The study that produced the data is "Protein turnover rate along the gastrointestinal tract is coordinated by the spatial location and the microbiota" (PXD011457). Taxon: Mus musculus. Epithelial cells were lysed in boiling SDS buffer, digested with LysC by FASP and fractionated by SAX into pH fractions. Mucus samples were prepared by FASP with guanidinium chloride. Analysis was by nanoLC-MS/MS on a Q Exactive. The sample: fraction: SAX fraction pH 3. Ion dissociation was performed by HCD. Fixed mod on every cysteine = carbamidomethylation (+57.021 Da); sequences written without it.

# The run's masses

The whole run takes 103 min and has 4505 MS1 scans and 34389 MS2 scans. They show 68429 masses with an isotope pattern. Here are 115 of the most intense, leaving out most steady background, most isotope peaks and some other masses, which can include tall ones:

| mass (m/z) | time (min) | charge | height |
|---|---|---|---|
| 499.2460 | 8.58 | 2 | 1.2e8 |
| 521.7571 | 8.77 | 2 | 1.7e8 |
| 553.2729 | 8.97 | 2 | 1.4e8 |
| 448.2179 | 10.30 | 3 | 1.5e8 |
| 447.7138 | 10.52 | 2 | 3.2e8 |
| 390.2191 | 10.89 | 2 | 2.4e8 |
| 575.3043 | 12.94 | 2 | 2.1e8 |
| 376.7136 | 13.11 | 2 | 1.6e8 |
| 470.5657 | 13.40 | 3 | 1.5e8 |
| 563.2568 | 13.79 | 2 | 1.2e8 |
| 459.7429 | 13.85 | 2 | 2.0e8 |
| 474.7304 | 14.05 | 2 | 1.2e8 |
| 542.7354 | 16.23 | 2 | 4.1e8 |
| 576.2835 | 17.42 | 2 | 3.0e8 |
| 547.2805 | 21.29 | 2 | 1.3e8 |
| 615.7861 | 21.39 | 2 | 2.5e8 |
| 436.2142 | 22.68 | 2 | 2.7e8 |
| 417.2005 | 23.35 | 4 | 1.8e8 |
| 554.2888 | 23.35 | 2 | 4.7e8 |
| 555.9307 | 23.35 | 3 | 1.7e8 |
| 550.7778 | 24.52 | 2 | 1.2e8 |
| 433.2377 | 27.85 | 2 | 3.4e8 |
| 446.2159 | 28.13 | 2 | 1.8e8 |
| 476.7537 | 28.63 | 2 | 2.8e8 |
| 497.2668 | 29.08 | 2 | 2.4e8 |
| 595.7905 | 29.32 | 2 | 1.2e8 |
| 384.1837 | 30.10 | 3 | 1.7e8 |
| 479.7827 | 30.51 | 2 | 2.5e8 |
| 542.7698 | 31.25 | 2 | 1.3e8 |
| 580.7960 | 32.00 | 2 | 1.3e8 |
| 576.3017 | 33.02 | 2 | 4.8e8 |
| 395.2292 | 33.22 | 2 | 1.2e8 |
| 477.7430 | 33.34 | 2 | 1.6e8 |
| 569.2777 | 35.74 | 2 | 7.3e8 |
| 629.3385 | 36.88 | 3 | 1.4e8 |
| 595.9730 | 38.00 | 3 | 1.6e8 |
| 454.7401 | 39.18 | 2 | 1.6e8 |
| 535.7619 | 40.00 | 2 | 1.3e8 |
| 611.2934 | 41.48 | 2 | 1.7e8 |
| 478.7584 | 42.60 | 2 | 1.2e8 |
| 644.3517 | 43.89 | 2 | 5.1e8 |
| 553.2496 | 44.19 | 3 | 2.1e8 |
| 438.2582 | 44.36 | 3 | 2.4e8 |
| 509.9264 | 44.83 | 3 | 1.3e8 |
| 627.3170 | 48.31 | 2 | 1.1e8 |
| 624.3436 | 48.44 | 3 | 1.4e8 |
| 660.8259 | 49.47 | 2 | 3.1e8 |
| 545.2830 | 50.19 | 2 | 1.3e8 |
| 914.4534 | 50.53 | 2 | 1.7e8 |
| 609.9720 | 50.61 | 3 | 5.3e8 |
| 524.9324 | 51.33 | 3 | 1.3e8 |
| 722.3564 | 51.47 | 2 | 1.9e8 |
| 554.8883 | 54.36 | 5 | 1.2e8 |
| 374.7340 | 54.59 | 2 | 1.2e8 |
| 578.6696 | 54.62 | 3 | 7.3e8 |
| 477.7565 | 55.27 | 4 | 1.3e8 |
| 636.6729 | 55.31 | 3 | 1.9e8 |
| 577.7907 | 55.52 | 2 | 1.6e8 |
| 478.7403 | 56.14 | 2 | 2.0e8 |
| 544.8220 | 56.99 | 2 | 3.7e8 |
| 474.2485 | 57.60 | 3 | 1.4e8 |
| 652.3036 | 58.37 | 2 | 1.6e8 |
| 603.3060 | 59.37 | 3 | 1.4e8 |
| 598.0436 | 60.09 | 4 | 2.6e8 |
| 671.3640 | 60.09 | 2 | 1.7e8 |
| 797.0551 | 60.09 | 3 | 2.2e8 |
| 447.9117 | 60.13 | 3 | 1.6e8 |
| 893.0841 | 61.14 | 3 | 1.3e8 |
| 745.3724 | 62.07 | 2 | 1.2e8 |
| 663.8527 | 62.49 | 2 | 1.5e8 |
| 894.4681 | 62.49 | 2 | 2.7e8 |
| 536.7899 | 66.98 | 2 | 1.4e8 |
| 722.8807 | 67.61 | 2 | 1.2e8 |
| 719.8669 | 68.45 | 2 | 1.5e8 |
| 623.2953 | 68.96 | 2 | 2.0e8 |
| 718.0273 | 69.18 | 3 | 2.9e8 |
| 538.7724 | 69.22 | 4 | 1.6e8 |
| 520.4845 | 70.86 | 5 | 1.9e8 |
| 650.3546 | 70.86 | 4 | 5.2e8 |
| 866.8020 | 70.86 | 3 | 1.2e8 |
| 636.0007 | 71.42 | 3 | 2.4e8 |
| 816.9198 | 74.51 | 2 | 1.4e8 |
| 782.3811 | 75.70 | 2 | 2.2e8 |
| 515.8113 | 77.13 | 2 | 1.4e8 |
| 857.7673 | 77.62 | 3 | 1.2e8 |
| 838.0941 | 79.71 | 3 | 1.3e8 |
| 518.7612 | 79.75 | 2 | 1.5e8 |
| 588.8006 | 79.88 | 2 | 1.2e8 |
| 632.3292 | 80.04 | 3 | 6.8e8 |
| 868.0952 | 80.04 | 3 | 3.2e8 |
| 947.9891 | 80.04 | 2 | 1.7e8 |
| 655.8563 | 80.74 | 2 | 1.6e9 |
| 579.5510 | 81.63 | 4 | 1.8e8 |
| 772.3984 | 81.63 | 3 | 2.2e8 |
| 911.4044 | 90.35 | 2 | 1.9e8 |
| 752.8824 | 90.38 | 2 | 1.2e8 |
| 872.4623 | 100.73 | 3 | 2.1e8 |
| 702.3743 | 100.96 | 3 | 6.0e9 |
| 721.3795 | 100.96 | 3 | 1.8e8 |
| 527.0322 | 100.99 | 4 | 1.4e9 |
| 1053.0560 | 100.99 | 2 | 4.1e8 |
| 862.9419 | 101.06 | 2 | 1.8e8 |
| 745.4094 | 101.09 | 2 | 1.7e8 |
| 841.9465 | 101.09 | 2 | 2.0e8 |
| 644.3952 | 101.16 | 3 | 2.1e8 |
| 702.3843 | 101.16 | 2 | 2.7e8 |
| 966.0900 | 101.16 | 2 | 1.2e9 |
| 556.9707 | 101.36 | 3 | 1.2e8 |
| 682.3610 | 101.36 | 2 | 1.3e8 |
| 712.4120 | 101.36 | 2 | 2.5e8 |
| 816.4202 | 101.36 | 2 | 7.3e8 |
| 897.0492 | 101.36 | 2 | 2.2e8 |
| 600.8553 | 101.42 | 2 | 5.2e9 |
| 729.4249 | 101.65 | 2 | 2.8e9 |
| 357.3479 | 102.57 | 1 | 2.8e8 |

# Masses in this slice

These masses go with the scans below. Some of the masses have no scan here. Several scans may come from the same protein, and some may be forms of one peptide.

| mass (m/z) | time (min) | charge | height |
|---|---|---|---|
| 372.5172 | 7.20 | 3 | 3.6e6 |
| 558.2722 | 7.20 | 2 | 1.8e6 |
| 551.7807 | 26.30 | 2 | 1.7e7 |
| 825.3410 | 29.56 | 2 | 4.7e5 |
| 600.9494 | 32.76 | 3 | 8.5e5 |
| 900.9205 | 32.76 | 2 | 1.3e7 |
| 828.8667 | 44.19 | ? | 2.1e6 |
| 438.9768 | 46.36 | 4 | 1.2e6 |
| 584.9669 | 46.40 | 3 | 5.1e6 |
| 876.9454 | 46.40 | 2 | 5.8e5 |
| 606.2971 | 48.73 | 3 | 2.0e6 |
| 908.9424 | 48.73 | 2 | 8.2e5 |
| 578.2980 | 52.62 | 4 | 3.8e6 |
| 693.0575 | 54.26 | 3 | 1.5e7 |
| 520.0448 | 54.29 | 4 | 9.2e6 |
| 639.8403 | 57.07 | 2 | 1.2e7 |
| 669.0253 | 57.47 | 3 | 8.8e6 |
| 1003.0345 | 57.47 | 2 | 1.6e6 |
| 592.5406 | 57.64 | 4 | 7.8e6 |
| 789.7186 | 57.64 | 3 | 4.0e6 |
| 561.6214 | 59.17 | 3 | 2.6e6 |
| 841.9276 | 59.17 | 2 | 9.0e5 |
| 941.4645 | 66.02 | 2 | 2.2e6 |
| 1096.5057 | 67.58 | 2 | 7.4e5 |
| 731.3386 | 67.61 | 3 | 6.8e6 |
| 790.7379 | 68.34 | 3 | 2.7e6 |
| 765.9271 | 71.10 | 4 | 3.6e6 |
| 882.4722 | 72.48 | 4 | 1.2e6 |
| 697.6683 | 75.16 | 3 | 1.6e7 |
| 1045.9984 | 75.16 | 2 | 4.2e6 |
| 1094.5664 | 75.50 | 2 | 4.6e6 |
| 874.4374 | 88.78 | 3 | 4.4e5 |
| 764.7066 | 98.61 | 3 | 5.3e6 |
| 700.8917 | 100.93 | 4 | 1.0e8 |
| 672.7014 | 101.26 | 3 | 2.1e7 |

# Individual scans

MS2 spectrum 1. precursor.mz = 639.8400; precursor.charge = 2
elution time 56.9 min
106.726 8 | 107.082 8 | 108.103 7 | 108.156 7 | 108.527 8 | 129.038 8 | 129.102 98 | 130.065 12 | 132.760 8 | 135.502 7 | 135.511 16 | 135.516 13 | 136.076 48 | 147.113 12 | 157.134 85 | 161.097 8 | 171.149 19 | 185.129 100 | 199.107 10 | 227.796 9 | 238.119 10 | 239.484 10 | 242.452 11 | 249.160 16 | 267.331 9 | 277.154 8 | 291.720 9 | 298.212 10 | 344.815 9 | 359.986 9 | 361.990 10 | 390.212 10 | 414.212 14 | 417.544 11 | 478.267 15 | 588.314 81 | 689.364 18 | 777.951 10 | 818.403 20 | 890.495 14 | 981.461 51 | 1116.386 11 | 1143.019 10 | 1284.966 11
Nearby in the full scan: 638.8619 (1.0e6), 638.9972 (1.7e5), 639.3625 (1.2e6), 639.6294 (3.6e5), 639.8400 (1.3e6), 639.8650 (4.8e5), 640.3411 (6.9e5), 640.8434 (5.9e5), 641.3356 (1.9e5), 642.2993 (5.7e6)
Top candidate: IALYETPTGWK - 99%
Source protein: Phosphoglucomutase-1 (Pgm1, Q9D0F9)
What each peak is: b2 at 185.13, y1-H2O at 129.10, a2 at 157.13, y5 at 588.31, y8 at 981.46, Imm-Y at 136.08, y7 at 818.40, y6 at 689.36, int(LY-CO) at 249.16, y1 at 147.11, y3 at 390.21, int(TP) at 199.11, b3 at 298.21, int(LY) at 277.15

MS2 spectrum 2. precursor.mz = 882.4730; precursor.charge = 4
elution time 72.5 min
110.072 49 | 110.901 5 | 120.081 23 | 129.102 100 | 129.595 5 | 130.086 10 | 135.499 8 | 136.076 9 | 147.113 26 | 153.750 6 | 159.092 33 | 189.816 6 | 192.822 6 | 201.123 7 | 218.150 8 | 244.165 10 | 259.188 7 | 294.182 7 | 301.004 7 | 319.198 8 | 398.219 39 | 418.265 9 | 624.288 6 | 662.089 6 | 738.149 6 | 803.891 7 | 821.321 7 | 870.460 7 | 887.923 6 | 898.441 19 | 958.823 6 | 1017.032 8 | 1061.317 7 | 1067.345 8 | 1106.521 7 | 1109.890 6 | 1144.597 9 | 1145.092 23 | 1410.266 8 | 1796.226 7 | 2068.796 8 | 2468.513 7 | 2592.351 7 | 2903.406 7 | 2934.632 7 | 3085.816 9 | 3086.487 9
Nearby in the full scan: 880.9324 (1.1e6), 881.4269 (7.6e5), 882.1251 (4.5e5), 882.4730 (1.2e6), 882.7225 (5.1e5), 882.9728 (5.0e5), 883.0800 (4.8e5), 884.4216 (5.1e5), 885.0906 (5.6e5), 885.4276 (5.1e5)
Top candidate: IFHVTDNAVIKPGTPLYAAHFRPGQYVDVTAK picked at isotope +1 - 90%
Source protein: Large ribosomal subunit protein uL3m (Mrpl3, Q99N95)
What each peak is: y1-H2O at 129.10, Imm-H at 110.07, b3 at 398.22, y1 at 147.11, Imm-F at 120.08, y21^2 iso1 at 1145.09, b8 at 898.44, y1-NH3 at 130.09, y4 at 418.27, Imm-Y at 136.08, y21^2 at 1144.60, y2 at 218.15, y3 at 319.20, y18^2 at 1017.03, y2-NH3 at 201.12

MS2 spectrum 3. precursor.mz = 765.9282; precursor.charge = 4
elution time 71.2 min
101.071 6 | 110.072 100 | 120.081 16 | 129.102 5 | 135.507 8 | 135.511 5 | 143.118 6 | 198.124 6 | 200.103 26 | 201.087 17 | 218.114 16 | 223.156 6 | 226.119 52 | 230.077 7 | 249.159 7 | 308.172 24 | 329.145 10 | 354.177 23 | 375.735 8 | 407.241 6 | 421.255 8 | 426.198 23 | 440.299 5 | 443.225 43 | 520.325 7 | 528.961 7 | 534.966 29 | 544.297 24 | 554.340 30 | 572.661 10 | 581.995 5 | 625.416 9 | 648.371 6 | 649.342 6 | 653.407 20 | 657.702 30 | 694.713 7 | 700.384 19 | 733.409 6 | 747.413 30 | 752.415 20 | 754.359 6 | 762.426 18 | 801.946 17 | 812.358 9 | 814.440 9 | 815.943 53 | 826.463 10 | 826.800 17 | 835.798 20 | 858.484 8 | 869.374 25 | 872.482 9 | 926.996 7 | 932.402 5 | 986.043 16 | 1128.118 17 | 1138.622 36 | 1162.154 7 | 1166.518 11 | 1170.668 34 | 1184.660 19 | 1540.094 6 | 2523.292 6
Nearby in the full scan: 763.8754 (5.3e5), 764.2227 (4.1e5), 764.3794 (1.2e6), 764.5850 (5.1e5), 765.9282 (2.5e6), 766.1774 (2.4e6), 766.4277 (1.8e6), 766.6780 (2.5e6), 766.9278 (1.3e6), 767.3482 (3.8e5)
Top candidate: RGIINVPVGSERQSHILNQVGIHIPQQA - 99%
Source protein: Golgi membrane protein 1 (Golm1, Q91XA2)
What each peak is: Imm-H at 110.07, b15^2 at 815.94, int(PQ) at 226.12, y4 at 443.23, b5 at 554.34, b14^2 at 747.41, b18^3 at 657.70, y2-H2O at 200.10, int(GIH) at 308.17, b15^3 at 544.30, y4-NH3 at 426.20, int(PQQ) at 354.18, b6 at 653.41, b23^3 at 835.80, b21^3 at 752.42, b22^2 at 1184.66, b19^3 at 700.38, y2-NH3 at 201.09, b21^2 at 1128.12, y2 at 218.11, b18^2 at 986.04, y3-NH3 at 329.15, a6 at 625.42, b16^2 at 872.48, int(GIHI) at 421.26, b7^2 at 375.74, b20^3 at 733.41, int(PQ-CO) at 198.12, Imm-Q at 101.07, int(VGIH) at 407.24, b16^3 at 582.00, b4 at 440.30

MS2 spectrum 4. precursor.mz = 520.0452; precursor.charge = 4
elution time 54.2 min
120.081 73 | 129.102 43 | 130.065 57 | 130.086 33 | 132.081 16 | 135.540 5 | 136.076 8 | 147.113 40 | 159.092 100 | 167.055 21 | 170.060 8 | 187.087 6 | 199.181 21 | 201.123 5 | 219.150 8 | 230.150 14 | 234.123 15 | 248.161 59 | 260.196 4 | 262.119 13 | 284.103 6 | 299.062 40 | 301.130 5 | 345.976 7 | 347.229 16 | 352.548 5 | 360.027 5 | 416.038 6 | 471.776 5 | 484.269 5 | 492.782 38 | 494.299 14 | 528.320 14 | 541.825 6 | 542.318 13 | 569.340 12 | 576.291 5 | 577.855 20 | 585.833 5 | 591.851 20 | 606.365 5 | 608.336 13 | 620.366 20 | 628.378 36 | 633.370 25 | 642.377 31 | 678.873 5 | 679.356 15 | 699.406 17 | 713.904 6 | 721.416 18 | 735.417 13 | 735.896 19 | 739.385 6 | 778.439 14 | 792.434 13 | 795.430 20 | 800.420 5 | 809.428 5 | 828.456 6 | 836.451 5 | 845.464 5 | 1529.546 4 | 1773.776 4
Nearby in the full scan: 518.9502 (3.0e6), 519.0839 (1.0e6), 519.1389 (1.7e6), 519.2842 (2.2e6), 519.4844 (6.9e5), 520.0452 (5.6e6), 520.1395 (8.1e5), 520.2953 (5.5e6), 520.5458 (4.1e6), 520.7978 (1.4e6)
Top candidate: LLRSQTERVVTWNFVTK - 99%
Source protein: Cell surface A33 antigen (Gpa33, Q9JKA5)
What each peak is: Imm-W at 159.09, Imm-F at 120.08, y2 at 248.16, y1-H2O at 129.10, y1 at 147.11, b8^2 at 492.78, y1-NH3 at 130.09, b11^2 at 642.38, b11-H2O^2 at 633.37, a2 at 199.18, b10^2 at 591.85, y13-H2O^2 at 795.43, b6 at 699.41, y3 at 347.23, int(NF-CO) at 234.12, y4 at 494.30, y2-H2O at 230.15, b9^2 at 542.32, int(NF) at 262.12, y5 at 608.34, b12^2 at 735.42, b13^2 at 792.43, b7 at 828.46, b8-NH3^2 at 484.27, int(VT) at 201.12, int(WN) at 301.13

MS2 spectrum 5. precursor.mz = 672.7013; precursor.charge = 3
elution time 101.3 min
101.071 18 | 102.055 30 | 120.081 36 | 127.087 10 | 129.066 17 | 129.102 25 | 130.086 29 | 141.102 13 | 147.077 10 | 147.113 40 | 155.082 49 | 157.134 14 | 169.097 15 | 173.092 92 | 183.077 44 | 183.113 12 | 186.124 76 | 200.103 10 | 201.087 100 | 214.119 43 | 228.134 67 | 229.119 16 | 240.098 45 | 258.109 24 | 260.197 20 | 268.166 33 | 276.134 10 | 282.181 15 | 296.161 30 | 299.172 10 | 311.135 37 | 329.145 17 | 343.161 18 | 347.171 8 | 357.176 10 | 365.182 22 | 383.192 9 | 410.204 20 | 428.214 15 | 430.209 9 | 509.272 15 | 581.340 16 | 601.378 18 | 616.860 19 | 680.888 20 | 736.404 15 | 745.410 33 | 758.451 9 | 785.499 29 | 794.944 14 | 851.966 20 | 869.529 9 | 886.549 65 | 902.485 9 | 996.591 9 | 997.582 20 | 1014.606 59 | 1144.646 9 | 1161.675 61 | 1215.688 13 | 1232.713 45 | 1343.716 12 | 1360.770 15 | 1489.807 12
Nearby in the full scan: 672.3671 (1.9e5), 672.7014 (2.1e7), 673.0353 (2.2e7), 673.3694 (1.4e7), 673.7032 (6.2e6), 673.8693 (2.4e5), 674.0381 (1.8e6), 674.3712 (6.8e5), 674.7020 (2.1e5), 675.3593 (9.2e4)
Top candidate: EAINVEQAFQTIARNALK - 99%
Source protein: Ras-related protein Rab-7a (Rab7a, P51150)
What each peak is: b2 at 201.09, a2 at 173.09, int(NV-CO) at 186.12, int(IN) at 228.13, y8 at 886.55, y10 at 1161.68, y9 at 1014.61, y11 at 1232.71, int(EQ-H2O) at 240.10, b2-H2O at 183.08, int(NV) at 214.12, y1 at 147.11, int(EQA-H2O) at 311.14, Imm-F at 120.08, y13^2 at 745.41, b3-H2O at 296.16, a1 at 102.06, y1-NH3 at 130.09, y7 at 785.50, y1-H2O at 129.10, int(EQ) at 258.11, y9-NH3 at 997.58, y2 at 260.20, y12^2 at 680.89, b4-H2O at 410.20, y15^2 at 851.97, y11^2 at 616.86, Imm-Q at 101.07, y5 at 601.38, int(NVE) at 343.16, int(EQA) at 329.15, y10^2 at 581.34, int(VE) at 229.12, y12 at 1360.77, b5-H2O at 509.27, b4 at 428.21, y13-H2O^2 at 736.40, y14^2 at 794.94, y11-NH3 at 1215.69, y13 at 1489.81, int(VEQ) at 357.18, int(QA) at 200.10, int(FQ) at 276.13, int(AIN) at 299.17, y10-NH3 at 1144.65, y9-H2O at 996.59, int(QAF) at 347.17

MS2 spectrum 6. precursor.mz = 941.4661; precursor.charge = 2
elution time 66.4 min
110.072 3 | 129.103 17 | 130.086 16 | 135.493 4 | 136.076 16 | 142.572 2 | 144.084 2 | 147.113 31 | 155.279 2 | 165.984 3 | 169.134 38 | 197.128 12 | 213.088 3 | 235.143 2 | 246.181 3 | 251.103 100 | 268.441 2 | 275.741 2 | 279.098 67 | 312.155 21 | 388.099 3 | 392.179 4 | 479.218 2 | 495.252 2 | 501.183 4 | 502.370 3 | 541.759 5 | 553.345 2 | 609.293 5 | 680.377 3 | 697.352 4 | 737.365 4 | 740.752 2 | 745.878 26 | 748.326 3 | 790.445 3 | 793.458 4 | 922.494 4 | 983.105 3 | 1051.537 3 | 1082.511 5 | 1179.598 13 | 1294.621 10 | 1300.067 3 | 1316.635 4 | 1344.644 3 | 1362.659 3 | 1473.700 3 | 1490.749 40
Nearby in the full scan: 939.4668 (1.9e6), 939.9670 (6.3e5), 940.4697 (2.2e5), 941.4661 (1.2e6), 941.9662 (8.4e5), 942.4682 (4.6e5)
Top candidate: DYIPVDQEELRDYVK - 99%
Source protein: Cytoplasmic dynein 1 heavy chain 1 (Dync1h1, Q9JHU4)
What each peak is: a2 at 251.10, b2 at 279.10, y12 at 1490.75, int(PV-CO) at 169.13, y1 at 147.11, y12^2 at 745.88, int(PVD) at 312.16, y1-H2O at 129.10, y1-NH3 at 130.09, Imm-Y at 136.08, y9 at 1179.60, int(PV) at 197.13, y10 at 1294.62, y7 at 922.49, y6 at 793.46, y11^2 at 697.35, b3 at 392.18, y12-NH3^2 at 737.37, y8 at 1051.54, b12 at 1473.70, y5 at 680.38, y2 at 246.18

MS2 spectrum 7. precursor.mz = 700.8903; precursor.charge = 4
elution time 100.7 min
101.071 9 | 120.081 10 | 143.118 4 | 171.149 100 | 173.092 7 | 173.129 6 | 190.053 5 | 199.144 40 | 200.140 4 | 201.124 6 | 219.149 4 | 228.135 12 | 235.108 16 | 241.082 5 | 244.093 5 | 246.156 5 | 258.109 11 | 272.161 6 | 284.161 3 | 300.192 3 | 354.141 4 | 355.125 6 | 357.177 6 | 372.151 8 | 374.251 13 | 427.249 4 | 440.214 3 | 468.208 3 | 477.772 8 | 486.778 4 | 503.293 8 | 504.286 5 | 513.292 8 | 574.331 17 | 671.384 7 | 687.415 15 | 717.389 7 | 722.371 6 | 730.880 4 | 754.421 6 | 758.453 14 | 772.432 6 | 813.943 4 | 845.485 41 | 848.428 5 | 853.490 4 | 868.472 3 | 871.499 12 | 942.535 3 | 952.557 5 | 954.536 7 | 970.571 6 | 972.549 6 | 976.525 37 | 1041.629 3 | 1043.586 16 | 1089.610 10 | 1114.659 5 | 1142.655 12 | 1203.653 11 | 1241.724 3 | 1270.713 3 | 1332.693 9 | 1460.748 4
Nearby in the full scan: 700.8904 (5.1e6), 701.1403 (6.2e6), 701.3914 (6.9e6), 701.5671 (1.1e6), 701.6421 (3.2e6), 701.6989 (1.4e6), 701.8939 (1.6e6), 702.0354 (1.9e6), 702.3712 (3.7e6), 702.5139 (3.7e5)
Top candidate: VVTSGGRVLTVTAVQENLMSALAEARK - 99%
Source protein: Trifunctional purine biosynthetic protein adenosine-3 (Gart, Q64737)
What each peak is: a2 at 171.15, y8 at 845.49, b2 at 199.14, y9 at 976.53, y5 at 574.33, y6 at 687.42, y7 at 758.45, y3 at 374.25, int(VQ) at 228.14, y11 at 1203.65, int(QE) at 258.11, y10 at 1089.61, Imm-Q at 101.07, y12 at 1332.69, int(QEN) at 372.15, y4 at 503.29, int(TA) at 173.09, int(VT-CO) at 173.13, int(VT) at 201.12, int(VQE) at 357.18, b10 at 970.57, y13-NH3^2 at 722.37, int(VTA) at 272.16, b10-H2O at 952.56, int(EN) at 244.09, int(QEN-H2O) at 354.14, y13 at 1460.75, int(VQ-CO) at 200.14, y13^2 at 730.88, b3 at 300.19, b13 at 1241.72

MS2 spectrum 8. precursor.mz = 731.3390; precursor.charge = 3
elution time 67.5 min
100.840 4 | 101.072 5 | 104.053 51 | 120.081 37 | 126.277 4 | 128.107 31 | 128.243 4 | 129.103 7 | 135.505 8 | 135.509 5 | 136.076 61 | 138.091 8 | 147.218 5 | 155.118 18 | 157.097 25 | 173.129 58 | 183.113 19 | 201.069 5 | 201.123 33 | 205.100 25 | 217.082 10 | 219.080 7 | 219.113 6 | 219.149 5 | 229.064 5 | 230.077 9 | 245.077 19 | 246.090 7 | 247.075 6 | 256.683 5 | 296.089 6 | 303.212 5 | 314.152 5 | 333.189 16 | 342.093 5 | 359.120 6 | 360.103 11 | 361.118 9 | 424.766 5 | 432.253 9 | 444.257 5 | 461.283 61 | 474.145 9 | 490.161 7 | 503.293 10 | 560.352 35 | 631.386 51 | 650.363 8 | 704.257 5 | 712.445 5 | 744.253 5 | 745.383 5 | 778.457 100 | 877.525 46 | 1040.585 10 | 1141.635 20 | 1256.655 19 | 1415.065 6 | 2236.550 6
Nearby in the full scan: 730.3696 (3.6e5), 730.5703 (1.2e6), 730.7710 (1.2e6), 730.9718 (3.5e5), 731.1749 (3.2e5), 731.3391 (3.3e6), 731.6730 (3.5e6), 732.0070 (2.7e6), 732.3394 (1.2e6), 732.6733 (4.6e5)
Top candidate: VTMNDEDMDTYVFAVGTRK - 99%
Source protein: PAT complex subunit CCDC47 (Ccdc47, Q9D024)
What each peak is: y7 at 778.46, Imm-Y at 136.08, y4 at 461.28, a2 at 173.13, Imm-M at 104.05, y6 at 631.39, y8 at 877.53, Imm-F at 120.08, y5 at 560.35, b2 at 201.12, int(VG) at 157.10, y10 at 1141.64, y11 at 1256.66, int(DE) at 245.08, b2-H2O at 183.11, int(DED) at 360.10, y9 at 1040.59, int(DT) at 217.08, int(MND) at 361.12, int(NDED) at 474.15, int(ND) at 230.08, int(MNDE) at 490.16, int(MN) at 246.09, int(DM-CO) at 219.08, y1-H2O at 129.10, int(FA) at 219.11, int(DM) at 247.08, int(NDE) at 359.12, y2 at 303.21, int(DED-H2O) at 342.09, b3-H2O at 314.15, y4-NH3 at 444.26

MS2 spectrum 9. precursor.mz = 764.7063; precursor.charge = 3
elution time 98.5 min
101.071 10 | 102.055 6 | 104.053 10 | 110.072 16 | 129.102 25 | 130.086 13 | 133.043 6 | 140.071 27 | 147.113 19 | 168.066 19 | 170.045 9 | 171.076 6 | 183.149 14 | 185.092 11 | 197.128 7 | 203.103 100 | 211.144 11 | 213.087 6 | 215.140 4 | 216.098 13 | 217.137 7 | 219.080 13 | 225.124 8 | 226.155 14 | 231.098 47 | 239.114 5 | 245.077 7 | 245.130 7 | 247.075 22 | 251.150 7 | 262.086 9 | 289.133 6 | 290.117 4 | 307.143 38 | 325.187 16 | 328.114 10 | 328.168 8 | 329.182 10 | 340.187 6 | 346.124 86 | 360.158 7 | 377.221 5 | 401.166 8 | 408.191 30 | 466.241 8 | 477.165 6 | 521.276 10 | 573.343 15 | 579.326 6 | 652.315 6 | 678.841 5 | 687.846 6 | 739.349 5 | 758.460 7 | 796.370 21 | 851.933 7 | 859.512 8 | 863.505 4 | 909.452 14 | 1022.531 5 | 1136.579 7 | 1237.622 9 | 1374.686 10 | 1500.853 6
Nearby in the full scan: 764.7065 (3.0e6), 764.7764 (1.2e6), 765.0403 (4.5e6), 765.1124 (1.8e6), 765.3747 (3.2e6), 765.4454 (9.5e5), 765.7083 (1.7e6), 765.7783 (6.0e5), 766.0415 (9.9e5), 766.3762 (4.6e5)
Top candidate: TEDMISQLHTNLLGSMLTCK - 99%
Source protein: 3-oxoacyl-[acyl-carrier-protein] reductase (Cbr4, Q91VT4)
What each peak is: a2 at 203.10, b3 at 346.12, b2 at 231.10, y2 at 307.14, y3 at 408.19, y1-H2O at 129.10, int(DM) at 247.08, y7 at 796.37, y1 at 147.11, Imm-H at 110.07, y8 at 909.45, int(SQ) at 216.10, y1-NH3 at 130.09, int(SM) at 219.08, y12 at 1374.69, Imm-M at 104.05, y4 at 521.28, Imm-Q at 101.07, b3-H2O at 328.11, int(ISQ) at 329.18, y11 at 1237.62, int(TC) at 262.09, int(SQLH) at 466.24, int(LT-H2O) at 197.13, int(DMI) at 360.16, y10 at 1136.58, int(MI-CO) at 217.14, y15^2 at 851.93, int(LH) at 251.15, int(MI) at 245.13, int(ED) at 245.08, Imm-C(cam) at 133.04, y12^2 at 687.85, b2-H2O at 213.09, b4 at 477.17, y5 at 652.32, y2-H2O at 289.13, Imm-E at 102.06, int(HT) at 239.11, y6 at 739.35, y12-H2O^2 at 678.84, y9 at 1022.53, int(LT) at 215.14, y2-NH3 at 290.12

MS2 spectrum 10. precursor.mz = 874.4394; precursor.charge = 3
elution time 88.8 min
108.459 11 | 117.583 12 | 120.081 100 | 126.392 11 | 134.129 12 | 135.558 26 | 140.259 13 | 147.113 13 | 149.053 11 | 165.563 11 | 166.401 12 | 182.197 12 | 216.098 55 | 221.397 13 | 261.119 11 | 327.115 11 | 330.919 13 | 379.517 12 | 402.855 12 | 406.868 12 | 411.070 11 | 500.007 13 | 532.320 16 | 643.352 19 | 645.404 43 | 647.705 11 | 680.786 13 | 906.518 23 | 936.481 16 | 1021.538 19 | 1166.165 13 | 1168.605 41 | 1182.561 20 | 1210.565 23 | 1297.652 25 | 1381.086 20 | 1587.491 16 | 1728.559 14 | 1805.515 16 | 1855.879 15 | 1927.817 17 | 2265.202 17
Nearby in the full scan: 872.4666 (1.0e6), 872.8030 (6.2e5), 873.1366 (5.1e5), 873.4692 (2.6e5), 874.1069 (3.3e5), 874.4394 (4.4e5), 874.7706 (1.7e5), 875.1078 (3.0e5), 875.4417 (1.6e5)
Top candidate: TNTAVRPYCFIEFDNFIQRTK picked at isotope +1 - 99%
Source protein: Vesicle-trafficking protein SEC22a (Sec22a, Q8BH47)
What each peak is: Imm-F at 120.08, b2 at 216.10, y5 at 645.40, y9 at 1168.61, y10 at 1297.65, b10 at 1210.57, y7 at 906.52, y8 at 1021.54, b6 at 643.35, y4 at 532.32, y1 at 147.11

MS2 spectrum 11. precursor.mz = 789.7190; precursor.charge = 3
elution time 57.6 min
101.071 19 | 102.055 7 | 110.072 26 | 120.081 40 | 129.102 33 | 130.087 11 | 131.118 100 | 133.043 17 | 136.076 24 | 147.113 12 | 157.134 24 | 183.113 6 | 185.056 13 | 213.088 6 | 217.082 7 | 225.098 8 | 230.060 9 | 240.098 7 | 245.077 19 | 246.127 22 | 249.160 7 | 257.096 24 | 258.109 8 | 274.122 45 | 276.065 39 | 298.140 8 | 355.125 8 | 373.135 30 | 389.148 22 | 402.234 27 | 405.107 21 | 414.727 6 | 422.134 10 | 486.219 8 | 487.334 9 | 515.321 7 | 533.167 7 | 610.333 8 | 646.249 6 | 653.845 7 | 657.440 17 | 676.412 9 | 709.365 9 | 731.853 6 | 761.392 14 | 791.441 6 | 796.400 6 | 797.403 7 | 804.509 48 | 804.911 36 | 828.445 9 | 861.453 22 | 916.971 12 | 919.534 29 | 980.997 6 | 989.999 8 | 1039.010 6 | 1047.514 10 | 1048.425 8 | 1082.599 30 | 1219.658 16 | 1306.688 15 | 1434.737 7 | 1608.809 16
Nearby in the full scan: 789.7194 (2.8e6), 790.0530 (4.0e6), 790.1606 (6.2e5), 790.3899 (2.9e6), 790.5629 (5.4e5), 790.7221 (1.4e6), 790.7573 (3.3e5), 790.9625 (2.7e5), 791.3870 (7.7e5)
Top candidate: LCDEQLSSQSHYDFGLRALK - 99%
Source protein: Cytoplasmic dynein 1 heavy chain 1 (Dync1h1, Q9JHU4)
What each peak is: y7 at 804.51, b2 at 274.12, Imm-F at 120.08, int(CD) at 276.07, y14^2 at 804.91, y1-H2O at 129.10, int(DEQ) at 373.14, y9 at 1082.60, y8 at 919.53, Imm-H at 110.07, Imm-Y at 136.08, b3 at 389.15, a2 at 246.13, y15^2 at 861.45, int(CDE) at 405.11, int(DE) at 245.08, Imm-Q at 101.07, y6 at 657.44, Imm-C(cam) at 133.04, y14 at 1608.81, y10 at 1219.66, y11 at 1306.69, y13^2 at 761.39, y16-NH3^2 at 916.97, y1 at 147.11, y1-NH3 at 130.09, y18^2 at 1047.51, y12-NH3^2 at 709.37, y4 at 487.33, int(SH) at 225.10, y10^2 at 610.33, int(EQ) at 258.11, y17^2 at 990.00, int(DEQ-H2O) at 355.13, int(DEQL) at 486.22, int(CDEQ) at 533.17, Imm-E at 102.06, y11^2 at 653.85, y12 at 1434.74, int(EQ-H2O) at 240.10, int(DE-CO) at 217.08, y14-NH3^2 at 796.40, b5 at 646.25, y18-NH3^2 at 1039.01, y17-H2O^2 at 981.00

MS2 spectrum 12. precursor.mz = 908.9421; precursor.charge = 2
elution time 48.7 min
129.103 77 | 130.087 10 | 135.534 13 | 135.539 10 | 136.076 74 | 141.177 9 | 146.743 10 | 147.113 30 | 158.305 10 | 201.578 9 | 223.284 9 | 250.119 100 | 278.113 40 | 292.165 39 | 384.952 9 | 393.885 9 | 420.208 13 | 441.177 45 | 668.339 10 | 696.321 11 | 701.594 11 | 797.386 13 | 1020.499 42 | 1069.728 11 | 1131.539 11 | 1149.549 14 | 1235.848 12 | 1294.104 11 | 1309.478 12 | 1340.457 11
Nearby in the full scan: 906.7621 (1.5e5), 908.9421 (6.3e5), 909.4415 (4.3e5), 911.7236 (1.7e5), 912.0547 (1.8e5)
Top candidate: NYYKVEPLNFEGSEK - 99%
Source protein: Beta-hexosaminidase subunit beta (Hexb, P20060)
What each peak is: a2 at 250.12, y1-H2O at 129.10, Imm-Y at 136.08, b3 at 441.18, y9 at 1020.50, b2 at 278.11, int(YK) at 292.17, y1 at 147.11, y10 at 1149.55, b6 at 797.39, y4 at 420.21, y6 at 696.32, y10-H2O at 1131.54, y1-NH3 at 130.09, b5 at 668.34

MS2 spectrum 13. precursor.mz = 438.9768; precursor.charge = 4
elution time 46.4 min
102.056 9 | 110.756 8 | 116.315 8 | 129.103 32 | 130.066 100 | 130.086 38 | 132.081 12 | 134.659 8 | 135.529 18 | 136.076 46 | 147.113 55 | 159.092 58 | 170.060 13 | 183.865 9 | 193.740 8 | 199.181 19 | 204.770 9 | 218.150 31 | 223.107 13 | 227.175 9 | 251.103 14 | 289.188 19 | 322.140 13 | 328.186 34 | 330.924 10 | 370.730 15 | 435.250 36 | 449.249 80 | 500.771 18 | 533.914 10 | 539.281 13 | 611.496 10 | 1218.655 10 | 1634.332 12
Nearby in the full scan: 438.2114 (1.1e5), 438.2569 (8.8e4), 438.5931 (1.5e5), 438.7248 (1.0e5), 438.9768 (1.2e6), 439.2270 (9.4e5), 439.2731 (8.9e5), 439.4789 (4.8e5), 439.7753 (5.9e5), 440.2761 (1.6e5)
Top candidate: RLNDRIEMWSYAAK - 90%
Source protein: Golgi apparatus protein 1 (Glg1, Q61543)
What each peak is: b7^2 at 449.25, Imm-W at 159.09, y1 at 147.11, Imm-Y at 136.08, y1-NH3 at 130.09, b5^2 at 328.19, y1-H2O at 129.10, y2 at 218.15, y3 at 289.19, int(SY) at 251.10, y5 at 539.28, int(SY-CO) at 223.11, int(SYA) at 322.14, Imm-E at 102.06

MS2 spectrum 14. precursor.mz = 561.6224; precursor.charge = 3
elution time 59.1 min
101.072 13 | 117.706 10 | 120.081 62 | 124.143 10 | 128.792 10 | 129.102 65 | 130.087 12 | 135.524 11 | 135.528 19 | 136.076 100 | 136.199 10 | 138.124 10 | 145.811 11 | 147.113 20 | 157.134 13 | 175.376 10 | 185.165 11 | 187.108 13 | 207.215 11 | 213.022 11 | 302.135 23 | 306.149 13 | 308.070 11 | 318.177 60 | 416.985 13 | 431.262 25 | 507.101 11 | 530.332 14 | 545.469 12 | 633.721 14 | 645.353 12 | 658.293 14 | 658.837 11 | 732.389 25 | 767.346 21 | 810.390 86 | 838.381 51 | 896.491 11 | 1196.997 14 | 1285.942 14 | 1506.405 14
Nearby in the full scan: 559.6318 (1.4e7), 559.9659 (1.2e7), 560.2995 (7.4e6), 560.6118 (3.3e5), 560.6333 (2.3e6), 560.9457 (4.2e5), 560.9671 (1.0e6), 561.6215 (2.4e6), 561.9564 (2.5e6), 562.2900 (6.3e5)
Top candidate: YGRDFQAISDVIGNK - 99%
Source protein: REST corepressor 1 (Rcor1, Q8CFE3)
What each peak is: Imm-Y at 136.08, a7 at 810.39, y1-H2O at 129.10, Imm-F at 120.08, y3 at 318.18, b7 at 838.38, y4 at 431.26, y7 at 732.39, int(SDV) at 302.14, b6 at 767.35, y1 at 147.11, y5 at 530.33, Imm-Q at 101.07, y1-NH3 at 130.09, y6 at 645.35

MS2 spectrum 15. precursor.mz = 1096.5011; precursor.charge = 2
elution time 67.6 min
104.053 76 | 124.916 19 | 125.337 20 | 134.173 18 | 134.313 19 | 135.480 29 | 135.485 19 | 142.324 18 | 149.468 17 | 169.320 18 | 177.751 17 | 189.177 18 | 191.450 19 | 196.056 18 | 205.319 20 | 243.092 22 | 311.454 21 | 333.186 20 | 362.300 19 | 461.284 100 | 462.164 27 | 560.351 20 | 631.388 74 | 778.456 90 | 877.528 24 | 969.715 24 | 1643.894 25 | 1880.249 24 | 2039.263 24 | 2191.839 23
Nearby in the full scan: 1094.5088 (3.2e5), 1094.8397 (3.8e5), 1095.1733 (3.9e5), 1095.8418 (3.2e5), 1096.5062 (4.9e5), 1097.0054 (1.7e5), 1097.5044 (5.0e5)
Same neutral mass as scan 8, in a different charge state and at about the same time. Recurring here: scan 8's y4, y5, y6, y7 and y8.
Top candidate: VTMNDEDMDTYVFAVGTRK - 90%
Source protein: PAT complex subunit CCDC47 (Ccdc47, Q9D024)
What each peak is: y4 at 461.28, y7 at 778.46, Imm-M at 104.05, y6 at 631.39, int(TMND) at 462.16, y8 at 877.53, y5 at 560.35

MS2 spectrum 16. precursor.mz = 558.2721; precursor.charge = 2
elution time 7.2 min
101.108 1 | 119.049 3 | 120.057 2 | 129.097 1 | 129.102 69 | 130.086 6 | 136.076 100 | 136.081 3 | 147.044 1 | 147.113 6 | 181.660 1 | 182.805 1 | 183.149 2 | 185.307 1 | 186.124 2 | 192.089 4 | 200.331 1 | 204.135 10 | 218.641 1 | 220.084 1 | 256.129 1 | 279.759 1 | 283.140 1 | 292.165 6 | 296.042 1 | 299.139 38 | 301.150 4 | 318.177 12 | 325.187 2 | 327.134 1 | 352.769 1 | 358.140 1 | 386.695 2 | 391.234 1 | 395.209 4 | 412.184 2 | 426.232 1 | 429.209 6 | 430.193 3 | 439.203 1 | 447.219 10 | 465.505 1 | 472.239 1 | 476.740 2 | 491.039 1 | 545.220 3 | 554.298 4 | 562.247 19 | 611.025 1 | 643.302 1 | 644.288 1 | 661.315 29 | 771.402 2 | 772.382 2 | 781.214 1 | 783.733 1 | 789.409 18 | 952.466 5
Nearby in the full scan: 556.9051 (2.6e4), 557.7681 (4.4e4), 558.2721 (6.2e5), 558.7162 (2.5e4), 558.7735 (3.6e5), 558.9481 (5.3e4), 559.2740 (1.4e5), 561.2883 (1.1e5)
Top candidate: YYKVDENGK - 99%
Source protein: Ubiquitin-ribosomal protein eS31 fusion protein (Rps27a, P62983)
What each peak is: Imm-Y at 136.08, y1-H2O at 129.10, a2 at 299.14, y6 at 661.32, y5 at 562.25, y7 at 789.41, y3 at 318.18, y2 at 204.14, y4 at 447.22, int(YK) at 292.17, y1 at 147.11, y4-H2O at 429.21, y1-NH3 at 130.09, y8 at 952.47, b4 at 554.30, y7^2 at 395.21, y3-NH3 at 301.15, y4-NH3 at 430.19, y5-NH3 at 545.22, y7-NH3^2 at 386.70, y7-NH3 at 772.38, y2-H2O at 186.12, y7-H2O at 771.40, y8^2 at 476.74, Imm-K at 101.11, y6-H2O at 643.30, y6-NH3 at 644.29, b2 at 327.13, int(YKV) at 391.23, int(KVDE) at 472.24

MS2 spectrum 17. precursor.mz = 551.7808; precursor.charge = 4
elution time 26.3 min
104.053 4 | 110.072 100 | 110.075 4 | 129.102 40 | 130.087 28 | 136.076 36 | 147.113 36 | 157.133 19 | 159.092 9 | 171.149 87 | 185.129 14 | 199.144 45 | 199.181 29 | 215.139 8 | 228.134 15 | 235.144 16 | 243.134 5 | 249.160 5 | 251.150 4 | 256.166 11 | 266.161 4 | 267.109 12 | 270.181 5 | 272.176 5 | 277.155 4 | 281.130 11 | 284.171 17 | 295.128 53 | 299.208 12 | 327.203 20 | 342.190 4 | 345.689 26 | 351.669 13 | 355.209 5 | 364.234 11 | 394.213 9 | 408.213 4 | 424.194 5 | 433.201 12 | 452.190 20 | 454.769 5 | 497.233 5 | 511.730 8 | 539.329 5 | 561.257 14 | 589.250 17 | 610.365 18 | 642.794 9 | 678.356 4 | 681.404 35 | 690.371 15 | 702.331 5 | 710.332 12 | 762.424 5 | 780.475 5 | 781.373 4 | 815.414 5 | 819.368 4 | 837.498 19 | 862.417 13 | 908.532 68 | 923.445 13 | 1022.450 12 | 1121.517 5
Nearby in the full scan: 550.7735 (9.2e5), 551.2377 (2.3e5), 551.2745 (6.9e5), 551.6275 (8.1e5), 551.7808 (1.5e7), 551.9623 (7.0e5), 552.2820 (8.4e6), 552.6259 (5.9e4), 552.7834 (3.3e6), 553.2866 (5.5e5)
Top candidate: GLKPTSIGPGPGYYNPNDQTK - 90%
Source protein: O(6)-methylguanine-induced apoptosis 2 (Stpg1, Q9D2F5)
What each peak is: b10 at 908.53, y1-H2O at 129.10, y1 at 147.11, Imm-Y at 136.08, y1-NH3 at 130.09, y6^2 at 351.67, b3 at 299.21, b10^2 at 454.77, b5^2 at 249.16, y6 at 702.33

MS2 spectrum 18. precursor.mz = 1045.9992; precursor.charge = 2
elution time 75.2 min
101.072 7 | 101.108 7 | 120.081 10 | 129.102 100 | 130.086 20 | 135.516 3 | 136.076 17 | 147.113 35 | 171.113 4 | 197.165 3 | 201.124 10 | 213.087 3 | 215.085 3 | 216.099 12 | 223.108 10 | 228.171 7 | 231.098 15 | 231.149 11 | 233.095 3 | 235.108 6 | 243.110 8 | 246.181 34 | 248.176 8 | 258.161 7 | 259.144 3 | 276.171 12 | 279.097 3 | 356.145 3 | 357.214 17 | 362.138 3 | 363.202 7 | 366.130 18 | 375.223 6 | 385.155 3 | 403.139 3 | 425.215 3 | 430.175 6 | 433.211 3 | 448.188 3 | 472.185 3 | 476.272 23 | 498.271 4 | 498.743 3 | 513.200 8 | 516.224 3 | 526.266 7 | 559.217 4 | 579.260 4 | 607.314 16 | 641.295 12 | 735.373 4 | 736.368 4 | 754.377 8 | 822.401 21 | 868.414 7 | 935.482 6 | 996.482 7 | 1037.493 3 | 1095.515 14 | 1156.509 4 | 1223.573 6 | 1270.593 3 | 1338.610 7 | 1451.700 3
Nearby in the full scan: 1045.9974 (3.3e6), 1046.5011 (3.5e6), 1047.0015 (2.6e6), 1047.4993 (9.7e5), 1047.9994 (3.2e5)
Top candidate: KFSYDLNQCISQMTEVK - 99%
Source protein: Golgi membrane protein 1 (Golm1, Q91XA2)
What each peak is: y1-H2O at 129.10, y1 at 147.11, y2 at 246.18, y4 at 476.27, y7 at 822.40, y1-NH3 at 130.09, int(SYD) at 366.13, y3-H2O at 357.21, Imm-Y at 136.08, y5 at 607.31, int(TE) at 231.10, y9 at 1095.52, int(SQ) at 216.10, b2 at 276.17, b5 at 641.30, int(IS) at 201.12, Imm-F at 120.08, int(FSYD) at 513.20, b6 at 754.38, a2 at 248.18, int(NQ) at 243.11, b7 at 868.41, y2-H2O at 228.17, b3 at 363.20, b2-H2O at 258.16, b11-H2O at 1338.61, a1 at 101.11, b4 at 526.27, b8 at 996.48, Imm-Q at 101.07, y10 at 1223.57, y8 at 935.48, int(FS) at 235.11, y3 at 375.22, a4 at 498.27, b6-H2O at 736.37, b9 at 1156.51, y6 at 735.37, int(MTE) at 362.14, b2-NH3 at 259.14, int(TE-H2O) at 213.09, int(MT-H2O) at 215.09, int(YD) at 279.10, b8^2 at 498.74, int(LNQC) at 516.22, int(SQMT) at 448.19, prec-NH3^2 at 1037.49, int(MT) at 233.10, int(NQC) at 403.14

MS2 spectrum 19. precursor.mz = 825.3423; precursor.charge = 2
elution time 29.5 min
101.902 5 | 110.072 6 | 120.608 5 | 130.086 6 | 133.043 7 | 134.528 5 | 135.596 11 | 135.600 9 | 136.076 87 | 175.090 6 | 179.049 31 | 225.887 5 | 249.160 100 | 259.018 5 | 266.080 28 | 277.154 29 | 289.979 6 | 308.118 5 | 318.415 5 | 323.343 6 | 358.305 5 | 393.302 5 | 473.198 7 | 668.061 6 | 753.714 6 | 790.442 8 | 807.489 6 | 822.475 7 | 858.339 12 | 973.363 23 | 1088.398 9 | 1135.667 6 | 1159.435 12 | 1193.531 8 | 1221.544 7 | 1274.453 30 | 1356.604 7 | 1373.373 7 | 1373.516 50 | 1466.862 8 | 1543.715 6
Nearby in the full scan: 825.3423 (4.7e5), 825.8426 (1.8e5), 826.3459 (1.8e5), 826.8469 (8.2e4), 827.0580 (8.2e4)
Top candidate: YIVDADDRSGEYSC - 99%
Source protein: Basigin (Bsg, P18572)
What each peak is: a2 at 249.16, Imm-Y at 136.08, y12 at 1373.52, y1 at 179.05, y11 at 1274.45, b2 at 277.15, y2 at 266.08, y8 at 973.36, y7 at 858.34, y10 at 1159.44, y9 at 1088.40, Imm-C(cam) at 133.04, b11 at 1221.54

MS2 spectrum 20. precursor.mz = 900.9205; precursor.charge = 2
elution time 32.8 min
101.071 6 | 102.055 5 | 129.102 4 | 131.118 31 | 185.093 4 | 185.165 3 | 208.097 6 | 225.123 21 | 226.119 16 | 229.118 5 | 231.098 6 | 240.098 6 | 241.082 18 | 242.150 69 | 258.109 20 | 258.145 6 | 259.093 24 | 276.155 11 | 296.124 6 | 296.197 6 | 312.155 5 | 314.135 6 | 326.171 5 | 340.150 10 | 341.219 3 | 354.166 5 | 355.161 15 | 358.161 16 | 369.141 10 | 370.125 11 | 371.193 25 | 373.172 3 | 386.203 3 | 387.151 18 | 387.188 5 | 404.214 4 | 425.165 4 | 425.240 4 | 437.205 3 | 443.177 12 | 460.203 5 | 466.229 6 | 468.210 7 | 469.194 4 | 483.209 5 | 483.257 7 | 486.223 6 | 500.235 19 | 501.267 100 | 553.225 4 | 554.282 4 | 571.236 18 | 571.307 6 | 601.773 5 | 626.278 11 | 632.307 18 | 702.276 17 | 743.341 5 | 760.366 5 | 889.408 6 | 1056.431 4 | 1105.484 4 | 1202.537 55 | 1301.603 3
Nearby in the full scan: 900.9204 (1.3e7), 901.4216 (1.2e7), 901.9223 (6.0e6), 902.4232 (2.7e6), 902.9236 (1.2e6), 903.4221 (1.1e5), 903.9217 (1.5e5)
Top candidate: LQEEVPSEEQMPQEK - 99%
Source protein: Golgi membrane protein 1 (Golm1, Q91XA2)
What each peak is: y4 at 501.27, b2 at 242.15, y10 at 1202.54, b3 at 371.19, int(EE) at 259.09, b2-NH3 at 225.12, int(QE) at 258.11, b4 at 500.24, int(EE-H2O) at 241.08, y5 at 632.31, int(QEE) at 387.15, int(PSEEQ) at 571.24, int(PSEEQM) at 702.28, int(EEV) at 358.16, int(PQ) at 226.12, int(PQE) at 355.16, int(PSEE) at 443.18, y2 at 276.16, int(QEE-H2O) at 369.14, int(EEV-H2O) at 340.15, y4-H2O at 483.26, y7 at 889.41, int(EE-CO) at 231.10, int(QEEV) at 486.22, int(PSE) at 314.14, Imm-Q at 101.07, int(QE-H2O) at 240.10, int(PSE-H2O) at 296.12, y2-H2O at 258.15, int(EV) at 229.12, y10^2 at 601.77, b3-NH3 at 354.17, y6 at 760.37, y3-NH3 at 387.19, int(EVP) at 326.17, Imm-E at 102.06, y6-NH3 at 743.34, b4-NH3 at 483.21, y9 at 1105.48, int(PS) at 185.09, y1-H2O at 129.10, y3 at 404.21, y11 at 1301.60, y3-H2O at 386.20

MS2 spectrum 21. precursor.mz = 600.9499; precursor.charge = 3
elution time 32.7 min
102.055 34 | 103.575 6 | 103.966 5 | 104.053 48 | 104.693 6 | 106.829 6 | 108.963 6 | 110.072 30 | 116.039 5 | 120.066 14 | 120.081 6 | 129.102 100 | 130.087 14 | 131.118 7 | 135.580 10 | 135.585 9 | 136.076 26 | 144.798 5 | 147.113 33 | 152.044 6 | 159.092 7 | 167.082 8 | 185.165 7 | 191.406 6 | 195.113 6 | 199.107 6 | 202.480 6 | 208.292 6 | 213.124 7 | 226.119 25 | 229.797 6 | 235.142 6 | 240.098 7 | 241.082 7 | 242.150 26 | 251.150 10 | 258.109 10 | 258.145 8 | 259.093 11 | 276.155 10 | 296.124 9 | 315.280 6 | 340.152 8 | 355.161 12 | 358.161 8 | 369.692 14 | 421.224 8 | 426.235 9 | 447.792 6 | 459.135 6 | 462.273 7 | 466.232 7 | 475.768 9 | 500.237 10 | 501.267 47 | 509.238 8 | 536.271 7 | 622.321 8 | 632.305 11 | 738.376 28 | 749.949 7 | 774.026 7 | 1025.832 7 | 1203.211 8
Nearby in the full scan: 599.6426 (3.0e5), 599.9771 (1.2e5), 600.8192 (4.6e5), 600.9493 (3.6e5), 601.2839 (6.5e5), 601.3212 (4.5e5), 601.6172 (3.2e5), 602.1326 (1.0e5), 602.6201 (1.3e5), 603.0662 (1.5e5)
The same neutral mass as scan 20, at another charge and at about the same time. The peaks in common include scan 20's b2, b4, y2, y4 and y5.
Top candidate: LQEEVPSEEQMPQEK - 90%
Source protein: Golgi membrane protein 1 (Golm1, Q91XA2)
What each peak is: y1-H2O at 129.10, Imm-M at 104.05, y4 at 501.27, Imm-E at 102.06, y1 at 147.11, b2 at 242.15, y1-NH3 at 130.09, int(PQE) at 355.16, y5 at 632.31, b4 at 500.24, y2 at 276.16, int(EEV) at 358.16, y2-H2O at 258.15, int(EEV-H2O) at 340.15

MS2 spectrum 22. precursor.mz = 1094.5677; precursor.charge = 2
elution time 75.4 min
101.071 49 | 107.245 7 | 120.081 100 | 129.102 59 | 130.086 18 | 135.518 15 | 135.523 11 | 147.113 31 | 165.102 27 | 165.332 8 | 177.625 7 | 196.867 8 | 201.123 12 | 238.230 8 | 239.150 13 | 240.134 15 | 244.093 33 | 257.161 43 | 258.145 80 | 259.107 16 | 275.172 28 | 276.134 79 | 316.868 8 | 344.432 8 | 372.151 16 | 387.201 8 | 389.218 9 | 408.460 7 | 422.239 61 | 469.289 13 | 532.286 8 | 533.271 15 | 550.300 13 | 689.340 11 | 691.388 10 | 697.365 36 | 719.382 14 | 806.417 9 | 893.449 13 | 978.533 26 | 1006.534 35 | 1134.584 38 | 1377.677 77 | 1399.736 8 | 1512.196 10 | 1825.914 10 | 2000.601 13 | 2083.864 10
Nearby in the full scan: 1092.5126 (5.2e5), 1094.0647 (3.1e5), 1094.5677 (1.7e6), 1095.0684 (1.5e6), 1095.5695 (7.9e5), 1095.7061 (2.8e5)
Top candidate: ALQRSYSSLQQDIFQFQK picked at isotope +1 - 99%
Source protein: Golgi membrane protein 1 (Golm1, Q91XA2)
What each peak is: Imm-F at 120.08, y2-NH3 at 258.15, int(FQ) at 276.13, b12 at 1377.68, y3 at 422.24, y1-H2O at 129.10, Imm-Q at 101.07, y2-H2O at 257.16, b10 at 1134.58, y5 at 697.37, b9 at 1006.53, int(QD) at 244.09, y1 at 147.11, y2 at 275.17, a9 at 978.53, y1-NH3 at 130.09, int(QQD) at 372.15, y4-NH3 at 533.27, b6 at 719.38, b8 at 893.45, b4 at 469.29, y4 at 550.30, int(SL) at 201.12, b12^2 at 689.34, a6 at 691.39, int(IFQ) at 389.22, b7 at 806.42, y4-H2O at 532.29

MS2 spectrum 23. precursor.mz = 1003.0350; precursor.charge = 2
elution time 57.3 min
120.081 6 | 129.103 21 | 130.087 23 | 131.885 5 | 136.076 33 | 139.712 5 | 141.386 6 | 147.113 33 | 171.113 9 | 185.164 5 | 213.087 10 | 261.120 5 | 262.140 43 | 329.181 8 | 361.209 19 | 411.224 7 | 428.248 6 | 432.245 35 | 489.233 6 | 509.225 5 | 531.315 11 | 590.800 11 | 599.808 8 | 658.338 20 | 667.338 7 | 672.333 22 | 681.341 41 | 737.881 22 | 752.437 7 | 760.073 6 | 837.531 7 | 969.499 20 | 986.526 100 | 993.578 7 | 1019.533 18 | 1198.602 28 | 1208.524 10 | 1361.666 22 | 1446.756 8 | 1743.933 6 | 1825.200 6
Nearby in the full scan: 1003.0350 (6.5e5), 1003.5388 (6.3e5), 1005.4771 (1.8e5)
Top candidate: QSIVLRSSDPDYLVAVDK - 99%
Source protein: Beta-galactosidase (Glb1, P23780)
What each peak is: b9 at 986.53, y2 at 262.14, b12^2 at 681.34, y4 at 432.25, y1 at 147.11, Imm-Y at 136.08, b11 at 1198.60, y1-NH3 at 130.09, b12-H2O^2 at 672.33, b12 at 1361.67, b13^2 at 737.88, y1-H2O at 129.10, b9-NH3 at 969.50, y3 at 361.21, y9 at 1019.53, b11-H2O^2 at 590.80, y5 at 531.32, int(DP) at 213.09, int(VA) at 171.11, b11^2 at 599.81, b3 at 329.18, b4-NH3 at 411.22, b16 at 1743.93, b4 at 428.25, int(PDYL) at 489.23

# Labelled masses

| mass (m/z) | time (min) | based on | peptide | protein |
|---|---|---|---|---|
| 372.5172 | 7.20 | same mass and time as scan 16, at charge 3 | YYKVDENGK | Rps27a |
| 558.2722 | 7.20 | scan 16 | YYKVDENGK | Rps27a |
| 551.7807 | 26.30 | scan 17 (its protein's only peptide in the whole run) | GLKPTSIGPGPGYYNPNDQTK | Stpg1 (rests on one peptide) |
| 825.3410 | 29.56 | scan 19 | YIVDADDRSGEYSC | Bsg |
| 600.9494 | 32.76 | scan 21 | LQEEVPSEEQMPQEK | Golm1 |
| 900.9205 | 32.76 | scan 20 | LQEEVPSEEQMPQEK | Golm1 |
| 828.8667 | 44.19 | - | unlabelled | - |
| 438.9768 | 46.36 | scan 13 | RLNDRIEMWSYAAK | Glg1 |
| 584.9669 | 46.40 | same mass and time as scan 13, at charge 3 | RLNDRIEMWSYAAK | Glg1 |
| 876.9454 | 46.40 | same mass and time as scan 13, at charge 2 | RLNDRIEMWSYAAK | Glg1 |
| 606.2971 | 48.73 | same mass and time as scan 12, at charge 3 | NYYKVEPLNFEGSEK | Hexb |
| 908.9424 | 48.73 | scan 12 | NYYKVEPLNFEGSEK | Hexb |
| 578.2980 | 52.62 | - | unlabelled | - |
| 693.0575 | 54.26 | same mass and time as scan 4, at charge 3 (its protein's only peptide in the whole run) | LLRSQTERVVTWNFVTK | Gpa33 (rests on one peptide) |
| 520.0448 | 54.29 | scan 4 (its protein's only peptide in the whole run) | LLRSQTERVVTWNFVTK | Gpa33 (rests on one peptide) |
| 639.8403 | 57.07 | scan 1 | IALYETPTGWK | Pgm1 |
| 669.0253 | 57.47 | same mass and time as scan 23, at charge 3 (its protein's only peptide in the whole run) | QSIVLRSSDPDYLVAVDK | Glb1 (rests on one peptide) |
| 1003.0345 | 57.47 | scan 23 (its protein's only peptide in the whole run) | QSIVLRSSDPDYLVAVDK | Glb1 (rests on one peptide) |
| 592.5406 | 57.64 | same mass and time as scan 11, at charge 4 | LCDEQLSSQSHYDFGLRALK | Dync1h1 |
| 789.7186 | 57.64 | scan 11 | LCDEQLSSQSHYDFGLRALK | Dync1h1 |
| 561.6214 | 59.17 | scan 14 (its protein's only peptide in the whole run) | YGRDFQAISDVIGNK | Rcor1 (rests on one peptide) |
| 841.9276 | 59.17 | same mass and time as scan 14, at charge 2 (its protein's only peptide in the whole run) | YGRDFQAISDVIGNK | Rcor1 (rests on one peptide) |
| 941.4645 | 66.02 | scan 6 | DYIPVDQEELRDYVK | Dync1h1 |
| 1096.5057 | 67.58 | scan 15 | VTMNDEDMDTYVFAVGTRK | Ccdc47 |
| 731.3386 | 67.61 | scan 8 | VTMNDEDMDTYVFAVGTRK | Ccdc47 |
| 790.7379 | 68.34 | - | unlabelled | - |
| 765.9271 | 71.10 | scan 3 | RGIINVPVGSERQSHILNQVGIHIPQQA | Golm1 |
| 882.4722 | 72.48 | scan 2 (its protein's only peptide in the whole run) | IFHVTDNAVIKPGTPLYAAHFRPGQYVDVTAK picked at isotope +1 | Mrpl3 (rests on one peptide) |
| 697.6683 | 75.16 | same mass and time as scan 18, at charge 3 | KFSYDLNQCISQMTEVK | Golm1 |
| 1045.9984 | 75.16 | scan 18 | KFSYDLNQCISQMTEVK | Golm1 |
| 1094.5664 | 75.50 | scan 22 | ALQRSYSSLQQDIFQFQK picked at isotope +1 | Golm1 |
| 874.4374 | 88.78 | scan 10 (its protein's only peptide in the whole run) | TNTAVRPYCFIEFDNFIQRTK picked at isotope +1 | Sec22a (rests on one peptide) |
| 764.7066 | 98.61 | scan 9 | TEDMISQLHTNLLGSMLTCK | Cbr4 |
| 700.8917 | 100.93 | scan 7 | VVTSGGRVLTVTAVQENLMSALAEARK | Gart |
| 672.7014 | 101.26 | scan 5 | EAINVEQAFQTIARNALK | Rab7a |

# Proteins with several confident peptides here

- Scans 3, 18, 20, 21 and 22: 4 peptides of Golgi membrane protein 1 (Golm1, Q91XA2). These scans cover residues 126-143, 151-167, 207-221 and 366-393 of its 393 residues.
- Scans 6 and 11: 2 peptides of Cytoplasmic dynein 1 heavy chain 1 (Dync1h1, Q9JHU4). These scans cover residues 2073-2092 and 2878-2892 of its 4644 residues.